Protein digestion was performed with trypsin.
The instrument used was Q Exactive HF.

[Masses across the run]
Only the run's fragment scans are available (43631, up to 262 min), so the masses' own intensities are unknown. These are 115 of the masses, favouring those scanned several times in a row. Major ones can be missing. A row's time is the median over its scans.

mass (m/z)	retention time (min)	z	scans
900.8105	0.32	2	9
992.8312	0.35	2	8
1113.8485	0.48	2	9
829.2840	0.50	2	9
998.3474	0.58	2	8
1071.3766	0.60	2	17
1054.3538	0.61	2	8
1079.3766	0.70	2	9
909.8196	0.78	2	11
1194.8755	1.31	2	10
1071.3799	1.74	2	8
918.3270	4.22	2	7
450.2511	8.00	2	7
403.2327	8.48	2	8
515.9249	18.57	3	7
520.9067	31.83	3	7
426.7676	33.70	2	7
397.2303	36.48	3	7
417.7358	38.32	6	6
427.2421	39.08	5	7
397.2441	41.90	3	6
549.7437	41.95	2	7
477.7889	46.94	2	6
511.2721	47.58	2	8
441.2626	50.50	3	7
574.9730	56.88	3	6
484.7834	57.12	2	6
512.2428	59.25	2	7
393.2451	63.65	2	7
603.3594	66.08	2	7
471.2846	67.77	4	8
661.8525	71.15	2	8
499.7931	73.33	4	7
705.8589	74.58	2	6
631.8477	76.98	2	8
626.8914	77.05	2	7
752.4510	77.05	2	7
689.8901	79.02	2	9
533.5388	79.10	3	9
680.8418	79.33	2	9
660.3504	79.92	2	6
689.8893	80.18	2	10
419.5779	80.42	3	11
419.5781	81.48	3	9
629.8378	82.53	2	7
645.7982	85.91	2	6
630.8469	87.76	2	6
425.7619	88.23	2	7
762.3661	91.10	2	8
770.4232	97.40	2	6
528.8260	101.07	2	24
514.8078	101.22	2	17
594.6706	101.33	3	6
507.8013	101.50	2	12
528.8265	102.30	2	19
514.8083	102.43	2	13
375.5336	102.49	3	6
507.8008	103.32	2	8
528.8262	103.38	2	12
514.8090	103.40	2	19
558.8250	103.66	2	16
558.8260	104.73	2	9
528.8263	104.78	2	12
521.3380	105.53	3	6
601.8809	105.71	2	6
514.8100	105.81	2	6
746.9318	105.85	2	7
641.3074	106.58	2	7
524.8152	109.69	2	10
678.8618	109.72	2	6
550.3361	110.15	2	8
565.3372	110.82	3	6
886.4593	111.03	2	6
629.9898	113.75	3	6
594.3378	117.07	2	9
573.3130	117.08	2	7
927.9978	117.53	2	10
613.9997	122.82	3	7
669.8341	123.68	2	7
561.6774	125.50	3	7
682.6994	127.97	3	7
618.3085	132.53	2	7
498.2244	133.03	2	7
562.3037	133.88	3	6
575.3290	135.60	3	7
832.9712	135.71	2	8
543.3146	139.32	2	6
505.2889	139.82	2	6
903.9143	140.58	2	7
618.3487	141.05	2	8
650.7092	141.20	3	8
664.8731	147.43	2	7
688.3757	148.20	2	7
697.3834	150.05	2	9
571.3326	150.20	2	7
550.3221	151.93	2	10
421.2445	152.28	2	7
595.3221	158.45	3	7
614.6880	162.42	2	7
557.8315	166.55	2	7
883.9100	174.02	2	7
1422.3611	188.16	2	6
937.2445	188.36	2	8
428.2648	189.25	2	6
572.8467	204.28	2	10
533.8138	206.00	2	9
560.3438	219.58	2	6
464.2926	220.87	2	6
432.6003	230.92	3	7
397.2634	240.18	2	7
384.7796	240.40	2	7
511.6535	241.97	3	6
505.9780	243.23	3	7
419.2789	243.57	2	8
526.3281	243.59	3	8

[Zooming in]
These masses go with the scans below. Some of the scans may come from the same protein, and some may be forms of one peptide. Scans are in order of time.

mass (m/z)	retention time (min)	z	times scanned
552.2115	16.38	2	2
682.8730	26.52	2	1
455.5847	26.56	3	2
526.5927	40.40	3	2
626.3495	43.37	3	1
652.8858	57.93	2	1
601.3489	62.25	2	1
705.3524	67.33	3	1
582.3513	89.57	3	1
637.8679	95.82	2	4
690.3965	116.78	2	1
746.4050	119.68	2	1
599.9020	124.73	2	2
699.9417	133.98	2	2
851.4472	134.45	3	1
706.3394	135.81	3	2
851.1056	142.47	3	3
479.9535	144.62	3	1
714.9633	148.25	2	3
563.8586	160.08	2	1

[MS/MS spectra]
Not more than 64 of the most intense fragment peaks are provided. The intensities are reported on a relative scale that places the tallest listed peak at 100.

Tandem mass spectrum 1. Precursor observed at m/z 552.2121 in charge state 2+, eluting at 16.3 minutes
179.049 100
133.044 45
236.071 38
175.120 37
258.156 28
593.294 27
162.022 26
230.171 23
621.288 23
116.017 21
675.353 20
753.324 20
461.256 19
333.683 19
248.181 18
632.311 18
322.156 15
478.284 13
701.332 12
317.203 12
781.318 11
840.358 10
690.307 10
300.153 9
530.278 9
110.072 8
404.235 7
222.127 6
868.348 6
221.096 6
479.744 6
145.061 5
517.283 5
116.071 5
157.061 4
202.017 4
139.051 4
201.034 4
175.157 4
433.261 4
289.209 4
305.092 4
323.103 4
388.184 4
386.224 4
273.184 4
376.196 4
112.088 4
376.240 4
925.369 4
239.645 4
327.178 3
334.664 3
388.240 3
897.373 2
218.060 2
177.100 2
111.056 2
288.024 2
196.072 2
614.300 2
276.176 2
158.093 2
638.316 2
Peptide candidates:
1) [+229.1629]-SSGC[+57.0215]C[+57.0215]SGC[+57.0215] (0.99)
Ions assigned: 179.049 = y1 | 236.071 = y2 | 323.103 = y3 | 317.203 = b1 | 404.235 = b2 | 461.256 = b3 | 621.288 = b4 | 781.318 = b5 | 868.348 = b6 | 925.369 = b7 | 218.060 = y2-H2O | 305.092 = y3-H2O | 386.224 = b2-H2O | 289.209 = a1 | 376.240 = a2 | 433.261 = a3 | 593.294 = a4 | 753.324 = a5 | 840.358 = a6 | 897.373 = a7 | 133.044 = C(cam) immonium | 230.171 = intact tag

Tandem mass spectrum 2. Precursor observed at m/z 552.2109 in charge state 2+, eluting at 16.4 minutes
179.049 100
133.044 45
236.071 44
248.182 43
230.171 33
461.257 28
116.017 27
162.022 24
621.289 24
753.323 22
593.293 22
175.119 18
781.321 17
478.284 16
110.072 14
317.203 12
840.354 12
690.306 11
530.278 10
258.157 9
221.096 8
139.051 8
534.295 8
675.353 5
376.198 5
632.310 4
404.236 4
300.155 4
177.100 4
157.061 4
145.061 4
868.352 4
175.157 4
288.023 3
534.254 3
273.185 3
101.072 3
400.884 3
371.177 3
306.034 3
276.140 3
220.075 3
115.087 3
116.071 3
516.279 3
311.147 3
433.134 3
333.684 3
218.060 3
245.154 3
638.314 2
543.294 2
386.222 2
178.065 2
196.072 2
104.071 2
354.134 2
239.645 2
The same precursor as scan 1 and at about the same time. Shared peaks include scan 1's b1, b2, b3, b4, b5, b6, y1 and y2.
Peptide candidates:
1) [+229.1629]-SSGC[+57.0215]C[+57.0215]SGC[+57.0215] (0.99)
Ions assigned: 179.049 = y1 | 236.071 = y2 | 317.203 = b1 | 404.236 = b2 | 461.257 = b3 | 621.289 = b4 | 781.321 = b5 | 868.352 = b6 | 218.060 = y2-H2O | 386.222 = b2-H2O | 593.293 = a4 | 753.323 = a5 | 840.354 = a6 | 133.044 = C(cam) immonium | 230.171 = intact tag

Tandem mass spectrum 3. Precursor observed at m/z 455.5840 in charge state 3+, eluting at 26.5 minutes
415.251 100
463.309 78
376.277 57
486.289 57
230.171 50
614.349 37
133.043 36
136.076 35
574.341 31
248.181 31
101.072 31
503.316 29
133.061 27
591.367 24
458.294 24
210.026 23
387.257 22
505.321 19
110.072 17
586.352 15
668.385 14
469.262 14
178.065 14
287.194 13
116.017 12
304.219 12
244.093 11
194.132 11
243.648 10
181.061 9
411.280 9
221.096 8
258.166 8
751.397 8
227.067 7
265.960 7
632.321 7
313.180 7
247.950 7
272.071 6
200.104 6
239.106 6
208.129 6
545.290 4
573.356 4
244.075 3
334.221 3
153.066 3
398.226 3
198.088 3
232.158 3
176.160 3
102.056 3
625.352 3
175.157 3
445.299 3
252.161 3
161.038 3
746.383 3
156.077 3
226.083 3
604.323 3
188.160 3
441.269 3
Peptide candidates:
1) [+229.1629]-GQAQC[+57.0215]QSK[+229.1629] (0.99)
Ions assigned: 376.277 = y1 | 463.309 = y2 | 232.158 = y2(2+) | 591.367 = y3 | 751.397 = y4 | 287.194 = b1 | 415.251 = b2 | 486.289 = b3 | 614.349 = b4 | 445.299 = y2-H2O | 573.356 = y3-H2O | 574.341 = y3-NH3 | 398.226 = b2-NH3 | 469.262 = b3-NH3 | 387.257 = a2 | 458.294 = a3 | 586.352 = a4 | 200.104 = QA internal | 101.072 = Q immonium | 133.043 = C(cam) immonium | 230.171 = intact tag

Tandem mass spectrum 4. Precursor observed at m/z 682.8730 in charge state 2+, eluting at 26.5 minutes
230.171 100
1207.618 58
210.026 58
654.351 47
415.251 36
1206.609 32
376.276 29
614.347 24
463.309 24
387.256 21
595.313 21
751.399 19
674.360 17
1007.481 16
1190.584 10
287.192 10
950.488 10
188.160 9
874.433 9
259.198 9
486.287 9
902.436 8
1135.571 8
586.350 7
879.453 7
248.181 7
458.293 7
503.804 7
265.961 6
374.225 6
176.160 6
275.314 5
The same neutral mass as scan 3, at another charge and at about the same time. Recurring here: that scan's b1, b2, b3, b4, y1, y2 and y4.
Peptide candidates:
1) [+229.1629]-GQAQC[+57.0215]QSK[+229.1629] (0.99)
Ions assigned: 376.276 = y1 | 463.309 = y2 | 751.399 = y4 | 879.453 = y5 | 950.488 = y6 | 287.192 = b1 | 415.251 = b2 | 486.287 = b3 | 614.347 = b4 | 902.436 = b6 | 259.198 = a1 | 387.256 = a2 | 458.293 = a3 | 586.350 = a4 | 674.360 = precursor-NH3(2+) | 230.171 = intact tag

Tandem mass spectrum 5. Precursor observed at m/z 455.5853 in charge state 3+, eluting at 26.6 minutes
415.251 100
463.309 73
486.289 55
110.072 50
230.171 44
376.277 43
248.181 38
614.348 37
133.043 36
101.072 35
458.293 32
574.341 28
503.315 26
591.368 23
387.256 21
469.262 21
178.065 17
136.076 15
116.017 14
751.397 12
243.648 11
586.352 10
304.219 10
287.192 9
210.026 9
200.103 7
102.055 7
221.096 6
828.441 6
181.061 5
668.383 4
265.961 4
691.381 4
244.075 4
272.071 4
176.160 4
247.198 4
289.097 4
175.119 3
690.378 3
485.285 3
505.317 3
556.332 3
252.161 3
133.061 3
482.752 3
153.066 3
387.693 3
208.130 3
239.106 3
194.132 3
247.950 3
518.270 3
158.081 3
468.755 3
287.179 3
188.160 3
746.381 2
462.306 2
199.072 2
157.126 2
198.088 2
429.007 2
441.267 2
The same neutral mass as scan 4, at another charge and at about the same time. Shared peaks include that scan's b1, b2, b3, b4, y1, y2 and y4.
Peptide candidates:
1) [+229.1629]-GQAQC[+57.0215]QSK[+229.1629] (0.99)
Ions assigned: 376.277 = y1 | 463.309 = y2 | 591.368 = y3 | 751.397 = y4 | 287.192 = b1 | 415.251 = b2 | 486.289 = b3 | 614.348 = b4 | 574.341 = y3-NH3 | 287.179 = y3-H2O(2+) | 469.262 = b3-NH3 | 387.256 = a2 | 458.293 = a3 | 586.352 = a4 | 200.103 = QA internal | 289.097 = QC[+57.0215] internal | 101.072 = Q immonium | 133.043 = C(cam) immonium | 230.171 = intact tag

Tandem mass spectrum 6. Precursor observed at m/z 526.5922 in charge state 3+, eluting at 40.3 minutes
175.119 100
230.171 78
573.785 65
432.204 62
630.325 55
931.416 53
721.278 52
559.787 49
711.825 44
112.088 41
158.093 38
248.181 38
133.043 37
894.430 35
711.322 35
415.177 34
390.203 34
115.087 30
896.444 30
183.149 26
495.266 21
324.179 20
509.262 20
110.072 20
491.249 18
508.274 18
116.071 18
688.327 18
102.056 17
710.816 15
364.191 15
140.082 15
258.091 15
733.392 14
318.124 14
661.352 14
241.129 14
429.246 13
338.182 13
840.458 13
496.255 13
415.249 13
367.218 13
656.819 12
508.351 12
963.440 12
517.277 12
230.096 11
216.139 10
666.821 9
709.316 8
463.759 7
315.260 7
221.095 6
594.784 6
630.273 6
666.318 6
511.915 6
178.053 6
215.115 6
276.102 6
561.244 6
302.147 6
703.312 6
Peptide candidates:
1) [+229.1629]-C[+57.0215]TRPIC[+57.0215]EPC[+57.0215]R (0.99)
Source protein: Keratin associated protein 2-20 (Krtap2-20, A0PK51) (or a close relative), a common contaminant
Ions assigned: 175.119 = y1 | 432.204 = y3 | 561.244 = y4 | 721.278 = y5 | 931.416 = y7 | 594.784 = y9(2+) | 390.203 = b1 | 491.249 = b2 | 324.179 = b3(2+) | 429.246 = b5(2+) | 509.262 = b6(2+) | 573.785 = b7(2+) | 158.093 = y1-NH3 | 318.124 = y2-NH3 | 415.177 = y3-NH3 | 630.325 = b3-NH3 | 364.191 = b4-NH3(2+) | 840.458 = b5-NH3 | 230.096 = PC[+57.0215]-CO internal | 258.091 = PC[+57.0215] internal | 102.056 = E immonium | 112.088 = R-NH3 immonium | 133.043 = C(cam) immonium | 230.171 = intact tag

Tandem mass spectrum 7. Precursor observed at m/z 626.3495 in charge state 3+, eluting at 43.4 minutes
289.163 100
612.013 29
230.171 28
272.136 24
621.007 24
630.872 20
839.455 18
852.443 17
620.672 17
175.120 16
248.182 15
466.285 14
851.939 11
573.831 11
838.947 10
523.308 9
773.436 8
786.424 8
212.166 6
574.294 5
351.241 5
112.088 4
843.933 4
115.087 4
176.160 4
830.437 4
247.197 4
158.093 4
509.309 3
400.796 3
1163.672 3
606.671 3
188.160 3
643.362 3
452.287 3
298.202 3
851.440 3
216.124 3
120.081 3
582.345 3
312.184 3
Peptide candidates:
1) [+229.1629]-NK[+229.1629]TENTRLGDNR with an M+1 precursor (0.85)
Ions assigned: 175.120 = y1 | 289.163 = y2 | 574.294 = y5 | 351.241 = b2(2+) | 466.285 = b4(2+) | 523.308 = b5(2+) | 573.831 = b6(2+) | 158.093 = y1-NH3 | 272.136 = y2-NH3 | 112.088 = R-NH3 immonium | 230.171 = intact tag

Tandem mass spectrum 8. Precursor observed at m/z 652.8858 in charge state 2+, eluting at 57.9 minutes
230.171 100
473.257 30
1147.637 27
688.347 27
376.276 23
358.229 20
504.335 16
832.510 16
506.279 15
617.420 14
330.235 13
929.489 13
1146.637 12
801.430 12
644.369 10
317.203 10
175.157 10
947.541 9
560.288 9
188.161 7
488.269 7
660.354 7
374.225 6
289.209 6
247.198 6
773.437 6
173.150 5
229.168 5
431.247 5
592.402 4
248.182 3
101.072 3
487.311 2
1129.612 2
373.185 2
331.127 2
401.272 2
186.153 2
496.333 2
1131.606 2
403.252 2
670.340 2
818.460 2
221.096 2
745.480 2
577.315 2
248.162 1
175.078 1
Peptide candidates:
1) [+229.1629]-QDSQLQK[+229.1629] (0.99)
Ions assigned: 376.276 = y1 | 504.335 = y2 | 617.420 = y3 | 745.480 = y4 | 832.510 = y5 | 947.541 = y6 | 358.229 = b1 | 473.257 = b2 | 560.288 = b3 | 688.347 = b4 | 801.430 = b5 | 929.489 = b6 | 487.311 = y2-NH3 | 670.340 = b4-H2O | 330.235 = a1 | 660.354 = a4 | 773.437 = a5 | 644.369 = precursor-NH3(2+) | 331.127 = DSQ internal | 101.072 = Q immonium | 230.171 = intact tag

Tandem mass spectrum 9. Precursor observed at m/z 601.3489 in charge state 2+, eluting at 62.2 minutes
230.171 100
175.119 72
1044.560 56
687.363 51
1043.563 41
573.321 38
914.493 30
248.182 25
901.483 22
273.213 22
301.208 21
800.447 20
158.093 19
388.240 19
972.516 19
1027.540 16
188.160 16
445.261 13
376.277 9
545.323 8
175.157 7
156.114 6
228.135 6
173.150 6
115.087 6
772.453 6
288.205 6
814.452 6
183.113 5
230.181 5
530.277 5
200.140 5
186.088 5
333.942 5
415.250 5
Peptide candidates:
1) [+229.1629]-ASGQNLNLR (0.99)
Ions assigned: 175.119 = y1 | 288.205 = y2 | 814.452 = y7 | 901.483 = y8 | 301.208 = b1 | 388.240 = b2 | 445.261 = b3 | 573.321 = b4 | 687.363 = b5 | 800.447 = b6 | 914.493 = b7 | 158.093 = y1-NH3 | 273.213 = a1 | 545.323 = a4 | 772.453 = a6 | 186.088 = GQ internal | 200.140 = NL-CO internal | 228.135 = NL internal | 230.171 = intact tag

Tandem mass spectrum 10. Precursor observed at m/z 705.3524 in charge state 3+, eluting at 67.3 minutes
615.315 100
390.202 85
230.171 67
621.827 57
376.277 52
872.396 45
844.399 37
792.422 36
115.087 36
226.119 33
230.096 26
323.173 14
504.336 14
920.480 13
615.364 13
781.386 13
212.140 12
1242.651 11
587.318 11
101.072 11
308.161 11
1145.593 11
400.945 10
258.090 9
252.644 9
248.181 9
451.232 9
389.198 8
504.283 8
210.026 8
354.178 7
Peptide candidates:
1) [+229.1629]-C[+57.0215]PQPC[+57.0215]PPQQC[+57.0215]QQK[+229.1629] (0.99)
Ions assigned: 376.277 = y1 | 504.336 = y2 | 792.422 = y4 | 920.480 = y5 | 1145.593 = y7 | 1242.651 = y8 | 621.827 = y8(2+) | 390.202 = b1 | 615.315 = b3 | 872.396 = b5 | 615.364 = y3-NH3 | 587.318 = a3 | 844.399 = a5 | 226.119 = PQ internal | 230.096 = PC[+57.0215]-CO internal | 258.090 = PC[+57.0215] internal | 323.173 = PQP internal | 354.178 = PQQ internal | 451.232 = PPQQ internal | 101.072 = Q immonium | 230.171 = intact tag

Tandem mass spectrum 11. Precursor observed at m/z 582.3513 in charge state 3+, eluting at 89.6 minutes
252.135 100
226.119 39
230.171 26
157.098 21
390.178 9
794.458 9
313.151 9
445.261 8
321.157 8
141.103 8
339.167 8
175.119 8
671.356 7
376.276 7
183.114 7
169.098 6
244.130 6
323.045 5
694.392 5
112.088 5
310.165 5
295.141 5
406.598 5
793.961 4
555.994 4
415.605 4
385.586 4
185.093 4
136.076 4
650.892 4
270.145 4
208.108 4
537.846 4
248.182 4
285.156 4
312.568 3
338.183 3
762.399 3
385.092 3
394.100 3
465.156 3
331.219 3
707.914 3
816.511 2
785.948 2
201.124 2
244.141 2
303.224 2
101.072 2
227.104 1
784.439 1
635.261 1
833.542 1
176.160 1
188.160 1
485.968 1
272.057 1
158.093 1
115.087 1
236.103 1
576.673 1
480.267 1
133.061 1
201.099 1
Peptide candidates:
1) [+229.1629]-TNPEIQSTLRK[+229.1629] (0.90)
Ions assigned: 376.276 = y1 | 833.542 = y5 | 537.846 = y7(2+) | 650.892 = y9(2+) | 707.914 = y10(2+) | 331.219 = b1 | 445.261 = b2 | 671.356 = b4 | 784.439 = b5 | 816.511 = y5-NH3 | 303.224 = a1 | 576.673 = precursor-NH3(3+) | 101.072 = Q immonium | 112.088 = R-NH3 immonium | 230.171 = intact tag

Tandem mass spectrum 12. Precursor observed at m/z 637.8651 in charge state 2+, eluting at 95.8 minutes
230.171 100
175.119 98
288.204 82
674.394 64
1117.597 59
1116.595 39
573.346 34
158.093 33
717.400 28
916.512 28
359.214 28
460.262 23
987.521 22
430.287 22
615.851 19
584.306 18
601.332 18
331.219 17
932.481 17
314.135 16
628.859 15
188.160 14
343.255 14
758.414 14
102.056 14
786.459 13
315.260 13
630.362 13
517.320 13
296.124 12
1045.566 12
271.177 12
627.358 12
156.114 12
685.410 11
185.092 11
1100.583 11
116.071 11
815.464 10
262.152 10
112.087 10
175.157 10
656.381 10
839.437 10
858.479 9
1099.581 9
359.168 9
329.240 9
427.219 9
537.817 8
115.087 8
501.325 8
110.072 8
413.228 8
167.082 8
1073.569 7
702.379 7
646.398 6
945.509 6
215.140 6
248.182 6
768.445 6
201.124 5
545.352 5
Peptide candidates:
1) [+229.1629]-ETLTPSELR (0.95)
Ions assigned: 175.119 = y1 | 288.204 = y2 | 601.332 = y5 | 702.379 = y6 | 815.464 = y7 | 916.512 = y8 | 359.214 = b1 | 460.262 = b2 | 573.346 = b3 | 674.394 = b4 | 858.479 = b6 | 987.521 = b7 | 158.093 = y1-NH3 | 271.177 = y2-NH3 | 584.306 = y5-NH3 | 656.381 = b4-H2O | 331.219 = a1 | 545.352 = a3 | 646.398 = a4 | 628.859 = precursor-H2O(2+) | 167.082 = PS-H2O internal | 185.092 = PS internal | 215.140 = TL internal | 296.124 = PSE-H2O internal | 314.135 = PSE internal | 427.219 = PSEL internal | 102.056 = E immonium | 112.087 = R-NH3 immonium | 230.171 = intact tag
Probable second peptide in the scan: [+229.1629]-LSSPATLNSR [z=2] - 262.152 = y2 | 430.287 = b2 | 517.320 = b3 | 685.410 = b5 | 758.414 = y7 | 786.459 = b6 | 932.481 = y9

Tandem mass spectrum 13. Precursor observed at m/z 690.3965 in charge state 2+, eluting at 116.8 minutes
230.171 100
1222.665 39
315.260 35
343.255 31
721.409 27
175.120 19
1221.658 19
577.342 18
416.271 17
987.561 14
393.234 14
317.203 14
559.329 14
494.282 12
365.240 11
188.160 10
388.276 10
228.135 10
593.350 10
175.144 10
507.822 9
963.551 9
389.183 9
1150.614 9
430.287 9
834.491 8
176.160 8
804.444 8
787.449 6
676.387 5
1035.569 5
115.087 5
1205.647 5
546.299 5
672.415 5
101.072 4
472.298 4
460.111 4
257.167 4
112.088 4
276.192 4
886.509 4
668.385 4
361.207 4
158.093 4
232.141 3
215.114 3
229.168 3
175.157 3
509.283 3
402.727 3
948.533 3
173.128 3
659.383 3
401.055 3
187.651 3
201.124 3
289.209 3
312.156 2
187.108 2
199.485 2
Peptide candidates:
1) [+229.1629]-YTVQINSIGR (0.99)
Ions assigned: 175.120 = y1 | 232.141 = y2 | 546.299 = y5 | 659.383 = y6 | 787.449 = y7 | 886.509 = y8 | 987.561 = y9 | 393.234 = b1 | 494.282 = b2 | 593.350 = b3 | 721.409 = b4 | 834.491 = b5 | 948.533 = b6 | 1035.569 = b7 | 158.093 = y1-NH3 | 215.114 = y2-NH3 | 365.240 = a1 | 101.072 = Q immonium | 112.088 = R-NH3 immonium | 230.171 = intact tag

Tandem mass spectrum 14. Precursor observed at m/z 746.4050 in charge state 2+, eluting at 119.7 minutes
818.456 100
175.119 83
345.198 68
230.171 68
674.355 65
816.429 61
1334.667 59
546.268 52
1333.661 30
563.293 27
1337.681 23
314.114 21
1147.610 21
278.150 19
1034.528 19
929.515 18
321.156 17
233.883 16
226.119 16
Peptide candidates:
1) [+229.1629]-DLTDAAIGPAYR (0.99)
Ions assigned: 175.119 = y1 | 563.293 = y5 | 818.456 = y8 | 1034.528 = y10 | 1147.610 = y11 | 345.198 = b1 | 674.355 = b4 | 816.429 = b6 | 929.515 = b7 | 321.156 = y2-NH3 | 546.268 = y5-NH3 | 226.119 = GPA internal | 230.171 = intact tag

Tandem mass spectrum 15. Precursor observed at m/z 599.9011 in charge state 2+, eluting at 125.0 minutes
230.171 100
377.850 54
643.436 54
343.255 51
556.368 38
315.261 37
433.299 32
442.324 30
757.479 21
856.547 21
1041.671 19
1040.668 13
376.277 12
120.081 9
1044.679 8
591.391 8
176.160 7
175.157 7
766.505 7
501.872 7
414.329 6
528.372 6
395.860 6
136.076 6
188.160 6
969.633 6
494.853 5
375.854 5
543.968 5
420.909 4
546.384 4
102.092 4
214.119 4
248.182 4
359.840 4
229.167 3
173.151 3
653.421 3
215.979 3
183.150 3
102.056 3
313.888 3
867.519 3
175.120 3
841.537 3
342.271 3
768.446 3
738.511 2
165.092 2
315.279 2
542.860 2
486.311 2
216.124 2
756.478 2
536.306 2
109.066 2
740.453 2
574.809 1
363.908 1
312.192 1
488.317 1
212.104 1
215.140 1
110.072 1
Peptide candidates:
1) [+229.1629]-IVNPIGK[+229.1629] (0.99)
Ions assigned: 376.277 = y1 | 433.299 = y2 | 546.384 = y3 | 643.436 = y4 | 757.479 = y5 | 856.547 = y6 | 343.255 = b1 | 442.324 = b2 | 556.368 = b3 | 653.421 = b4 | 766.505 = b5 | 740.453 = y5-NH3 | 315.261 = a1 | 414.329 = a2 | 528.372 = a3 | 738.511 = a5 | 591.391 = precursor-NH3(2+) | 212.104 = NP internal | 214.119 = VN internal | 230.171 = intact tag

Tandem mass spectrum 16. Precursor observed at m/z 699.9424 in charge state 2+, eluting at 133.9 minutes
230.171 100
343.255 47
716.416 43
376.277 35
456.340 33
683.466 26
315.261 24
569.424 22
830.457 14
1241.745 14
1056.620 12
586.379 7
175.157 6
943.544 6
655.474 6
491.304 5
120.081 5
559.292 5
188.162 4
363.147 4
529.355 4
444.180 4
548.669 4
Peptide candidates:
1) [+229.1629]-ILLNPQDK[+229.1629] (0.99)
Ions assigned: 376.277 = y1 | 491.304 = y2 | 716.416 = y4 | 830.457 = y5 | 943.544 = y6 | 1056.620 = y7 | 343.255 = b1 | 456.340 = b2 | 569.424 = b3 | 683.466 = b4 | 315.261 = a1 | 655.474 = a4 | 230.171 = intact tag

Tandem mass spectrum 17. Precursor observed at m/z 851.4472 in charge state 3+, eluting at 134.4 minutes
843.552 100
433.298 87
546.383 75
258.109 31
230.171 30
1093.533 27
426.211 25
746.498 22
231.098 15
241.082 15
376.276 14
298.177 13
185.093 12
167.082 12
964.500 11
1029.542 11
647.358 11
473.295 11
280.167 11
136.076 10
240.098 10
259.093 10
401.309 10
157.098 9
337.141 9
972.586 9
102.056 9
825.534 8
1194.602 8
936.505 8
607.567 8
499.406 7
Peptide candidates:
1) [+229.1629]-AATSSM[+15.9949]GLETEEQEPSIIGK[+229.1629] (0.99)
Ions assigned: 376.276 = y1 | 433.298 = y2 | 546.383 = y3 | 746.498 = y5 | 843.552 = y6 | 972.586 = y7 | 473.295 = b3 | 647.358 = b5 | 964.500 = b8 | 1093.533 = b9 | 825.534 = y6-H2O | 1029.542 = b9-CH4SO | 936.505 = a8 | 157.098 = PS-CO internal | 167.082 = PS-H2O internal | 185.093 = PS internal | 231.098 = ET internal | 240.098 = EQ-H2O internal | 241.082 = EE-H2O internal | 258.109 = EQ internal | 259.093 = EE internal | 280.167 = PSI-H2O internal | 298.177 = PSI internal | 102.056 = E immonium | 230.171 = intact tag

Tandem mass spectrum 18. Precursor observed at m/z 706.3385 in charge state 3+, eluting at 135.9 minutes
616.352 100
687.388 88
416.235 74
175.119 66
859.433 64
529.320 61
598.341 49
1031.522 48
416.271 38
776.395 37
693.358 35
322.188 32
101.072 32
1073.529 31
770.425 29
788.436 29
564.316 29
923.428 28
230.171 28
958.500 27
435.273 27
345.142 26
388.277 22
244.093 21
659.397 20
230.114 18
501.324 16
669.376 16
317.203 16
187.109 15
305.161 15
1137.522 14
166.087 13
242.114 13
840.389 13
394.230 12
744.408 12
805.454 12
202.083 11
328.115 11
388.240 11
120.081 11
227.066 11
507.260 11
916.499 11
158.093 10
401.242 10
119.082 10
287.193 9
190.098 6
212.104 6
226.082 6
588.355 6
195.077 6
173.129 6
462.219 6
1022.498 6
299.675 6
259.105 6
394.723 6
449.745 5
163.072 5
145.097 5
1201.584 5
Peptide candidates:
1) [+229.1629]-GEISATQDVM[+15.9949]M[+15.9949]EEIFR (0.90)
Ions assigned: 175.119 = y1 | 322.188 = y2 | 435.273 = y3 | 564.316 = y4 | 693.358 = y5 | 840.389 = y6 | 287.193 = b1 | 416.235 = b2 | 529.320 = b3 | 616.352 = b4 | 687.388 = b5 | 788.436 = b6 | 916.499 = b7 | 1031.522 = b8 | 158.093 = y1-NH3 | 305.161 = y2-NH3 | 776.395 = y6-CH4SO | 923.428 = y7-CH4SO | 1022.498 = y8-CH4SO | 1137.522 = y9-CH4SO | 598.341 = b4-H2O | 669.376 = b5-H2O | 770.425 = b6-H2O | 388.240 = a2 | 501.324 = a3 | 588.355 = a4 | 659.397 = a5 | 212.104 = TQ-H2O internal | 230.114 = TQ internal | 244.093 = QD internal | 345.142 = TQD internal | 101.072 = Q immonium | 120.081 = F immonium | 230.171 = intact tag

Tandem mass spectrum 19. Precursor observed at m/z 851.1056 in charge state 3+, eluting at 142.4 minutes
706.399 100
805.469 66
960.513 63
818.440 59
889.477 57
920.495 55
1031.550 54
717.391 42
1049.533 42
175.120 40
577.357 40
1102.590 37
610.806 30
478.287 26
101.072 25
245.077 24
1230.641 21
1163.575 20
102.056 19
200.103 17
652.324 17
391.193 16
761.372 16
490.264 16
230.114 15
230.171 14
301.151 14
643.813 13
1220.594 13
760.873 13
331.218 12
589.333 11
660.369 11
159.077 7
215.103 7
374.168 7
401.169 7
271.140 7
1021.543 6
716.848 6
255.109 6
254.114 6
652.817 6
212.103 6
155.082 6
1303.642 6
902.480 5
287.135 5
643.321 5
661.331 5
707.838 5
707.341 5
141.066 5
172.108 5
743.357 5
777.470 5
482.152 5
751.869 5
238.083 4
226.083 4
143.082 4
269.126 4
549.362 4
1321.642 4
Peptide candidates:
1) [+229.1629]-TFVEVDENGTQAAAATGAVVSER (0.99)
Ions assigned: 175.120 = y1 | 391.193 = y3 | 490.264 = y4 | 589.333 = y5 | 660.369 = y6 | 717.391 = y7 | 818.440 = y8 | 889.477 = y9 | 960.513 = y10 | 1031.550 = y11 | 1102.590 = y12 | 1230.641 = y13 | 331.218 = b1 | 478.287 = b2 | 577.357 = b3 | 706.399 = b4 | 805.469 = b5 | 920.495 = b6 | 1049.533 = b7 | 1163.575 = b8 | 1220.594 = b9 | 1321.642 = b10 | 287.135 = y2-NH3 | 374.168 = y3-NH3 | 902.480 = b6-H2O | 1303.642 = b10-H2O | 549.362 = a3 | 777.470 = a5 | 1021.543 = a7 | 141.066 = GT-H2O internal | 143.082 = AA internal | 159.077 = GT internal | 172.108 = QA-CO internal | 200.103 = QA internal | 212.103 = TQ-H2O internal | 215.103 = VD internal | 230.114 = TQ internal | 245.077 = DE internal | 271.140 = QAA internal | 301.151 = TQA internal | 101.072 = Q immonium | 102.056 = E immonium | 230.171 = intact tag

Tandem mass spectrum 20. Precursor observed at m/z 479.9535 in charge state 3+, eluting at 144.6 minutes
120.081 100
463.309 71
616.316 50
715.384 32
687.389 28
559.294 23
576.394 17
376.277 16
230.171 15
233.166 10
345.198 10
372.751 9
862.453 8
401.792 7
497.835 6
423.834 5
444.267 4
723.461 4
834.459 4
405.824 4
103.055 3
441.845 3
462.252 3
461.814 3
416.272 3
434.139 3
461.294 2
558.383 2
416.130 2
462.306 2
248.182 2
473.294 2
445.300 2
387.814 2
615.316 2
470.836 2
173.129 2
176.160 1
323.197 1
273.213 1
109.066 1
Peptide candidates:
1) [+229.1629]-DVDGVFLSK[+229.1629] (0.99)
Ions assigned: 376.277 = y1 | 463.309 = y2 | 576.394 = y3 | 723.461 = y4 | 345.198 = b1 | 444.267 = b2 | 559.294 = b3 | 616.316 = b4 | 715.384 = b5 | 862.453 = b6 | 445.300 = y2-H2O | 558.383 = y3-H2O | 416.272 = a2 | 687.389 = a5 | 834.459 = a6 | 120.081 = F immonium | 230.171 = intact tag

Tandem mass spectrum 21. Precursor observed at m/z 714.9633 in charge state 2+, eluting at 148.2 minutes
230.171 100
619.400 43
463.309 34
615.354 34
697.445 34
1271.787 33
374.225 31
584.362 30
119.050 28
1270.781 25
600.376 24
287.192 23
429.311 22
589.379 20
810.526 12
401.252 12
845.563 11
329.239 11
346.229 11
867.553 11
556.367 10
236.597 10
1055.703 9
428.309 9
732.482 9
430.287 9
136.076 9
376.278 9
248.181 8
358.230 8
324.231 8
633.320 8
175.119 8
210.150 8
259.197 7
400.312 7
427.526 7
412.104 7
Peptide candidates:
1) [+229.1629]-GSPILLGVSK[+229.1629] (0.99)
Ions assigned: 376.278 = y1 | 463.309 = y2 | 619.400 = y4 | 732.482 = y5 | 845.563 = y6 | 1055.703 = y8 | 287.192 = b1 | 374.225 = b2 | 584.362 = b4 | 697.445 = b5 | 810.526 = b6 | 867.553 = b7 | 358.230 = y5-NH3(2+) | 259.197 = a1 | 346.229 = a2 | 556.367 = a4 | 324.231 = PIL internal | 230.171 = intact tag

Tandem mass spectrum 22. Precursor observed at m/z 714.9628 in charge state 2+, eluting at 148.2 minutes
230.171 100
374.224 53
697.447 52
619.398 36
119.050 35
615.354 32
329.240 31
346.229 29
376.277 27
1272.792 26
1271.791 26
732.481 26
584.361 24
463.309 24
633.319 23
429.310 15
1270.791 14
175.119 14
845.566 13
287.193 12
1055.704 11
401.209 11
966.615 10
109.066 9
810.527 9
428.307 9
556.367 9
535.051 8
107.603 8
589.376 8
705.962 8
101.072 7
Same precursor as scan 21 and at about the same time. Shared peaks include that scan's b5, b6, y1, y2, y4, y5, y6 and y8.
Peptide candidates:
1) [+229.1629]-GSPILLGVSK[+229.1629] (0.99)
Ions assigned: 376.277 = y1 | 463.309 = y2 | 619.398 = y4 | 732.481 = y5 | 845.566 = y6 | 1055.704 = y8 | 287.193 = b1 | 374.224 = b2 | 584.361 = b4 | 697.447 = b5 | 810.527 = b6 | 966.615 = b8 | 346.229 = a2 | 556.367 = a4 | 705.962 = precursor-H2O(2+) | 230.171 = intact tag

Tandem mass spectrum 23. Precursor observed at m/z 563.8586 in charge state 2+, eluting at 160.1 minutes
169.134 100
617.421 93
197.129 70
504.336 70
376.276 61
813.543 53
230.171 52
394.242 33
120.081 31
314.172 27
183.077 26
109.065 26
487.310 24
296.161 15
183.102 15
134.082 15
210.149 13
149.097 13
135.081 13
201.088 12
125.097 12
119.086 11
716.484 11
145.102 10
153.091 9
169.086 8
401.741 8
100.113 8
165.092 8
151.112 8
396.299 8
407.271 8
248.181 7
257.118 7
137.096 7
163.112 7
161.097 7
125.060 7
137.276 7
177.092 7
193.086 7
Peptide candidates:
1) [+42.0106]-ASLPVLQK[+229.1629] (0.99)
Ions assigned: 376.276 = y1 | 504.336 = y2 | 617.421 = y3 | 716.484 = y4 | 813.543 = y5 | 407.271 = y5(2+) | 201.088 = b2 | 314.172 = b3 | 487.310 = y2-NH3 | 183.077 = b2-H2O | 296.161 = b3-H2O | 169.134 = PV-CO internal | 197.129 = PV internal | 230.171 = intact tag

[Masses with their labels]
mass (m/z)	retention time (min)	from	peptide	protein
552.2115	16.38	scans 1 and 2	[+229.1629]-SSGC[+57.0215]C[+57.0215]SGC[+57.0215]	-
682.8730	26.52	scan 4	[+229.1629]-GQAQC[+57.0215]QSK[+229.1629]	-
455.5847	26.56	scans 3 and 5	[+229.1629]-GQAQC[+57.0215]QSK[+229.1629]	-
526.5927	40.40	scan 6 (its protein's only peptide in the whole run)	[+229.1629]-C[+57.0215]TRPIC[+57.0215]EPC[+57.0215]R	Krtap2-20 (or a close relative), a contaminant (rests on one peptide)
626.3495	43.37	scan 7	[+229.1629]-NK[+229.1629]TENTRLGDNR with an M+1 precursor	-
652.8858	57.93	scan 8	[+229.1629]-QDSQLQK[+229.1629]	-
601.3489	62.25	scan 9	[+229.1629]-ASGQNLNLR	-
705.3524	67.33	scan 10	[+229.1629]-C[+57.0215]PQPC[+57.0215]PPQQC[+57.0215]QQK[+229.1629]	-
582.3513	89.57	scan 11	[+229.1629]-TNPEIQSTLRK[+229.1629]	-
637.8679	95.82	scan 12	[+229.1629]-ETLTPSELR	-
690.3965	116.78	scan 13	[+229.1629]-YTVQINSIGR	-
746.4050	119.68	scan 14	[+229.1629]-DLTDAAIGPAYR	-
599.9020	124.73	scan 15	[+229.1629]-IVNPIGK[+229.1629]	-
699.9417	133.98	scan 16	[+229.1629]-ILLNPQDK[+229.1629]	-
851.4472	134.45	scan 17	[+229.1629]-AATSSM[+15.9949]GLETEEQEPSIIGK[+229.1629]	-
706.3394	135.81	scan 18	[+229.1629]-GEISATQDVM[+15.9949]M[+15.9949]EEIFR	-
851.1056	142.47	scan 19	[+229.1629]-TFVEVDENGTQAAAATGAVVSER	-
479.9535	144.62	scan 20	[+229.1629]-DVDGVFLSK[+229.1629]	-
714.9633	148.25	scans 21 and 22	[+229.1629]-GSPILLGVSK[+229.1629]	-
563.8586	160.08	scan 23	[+42.0106]-ASLPVLQK[+229.1629]	-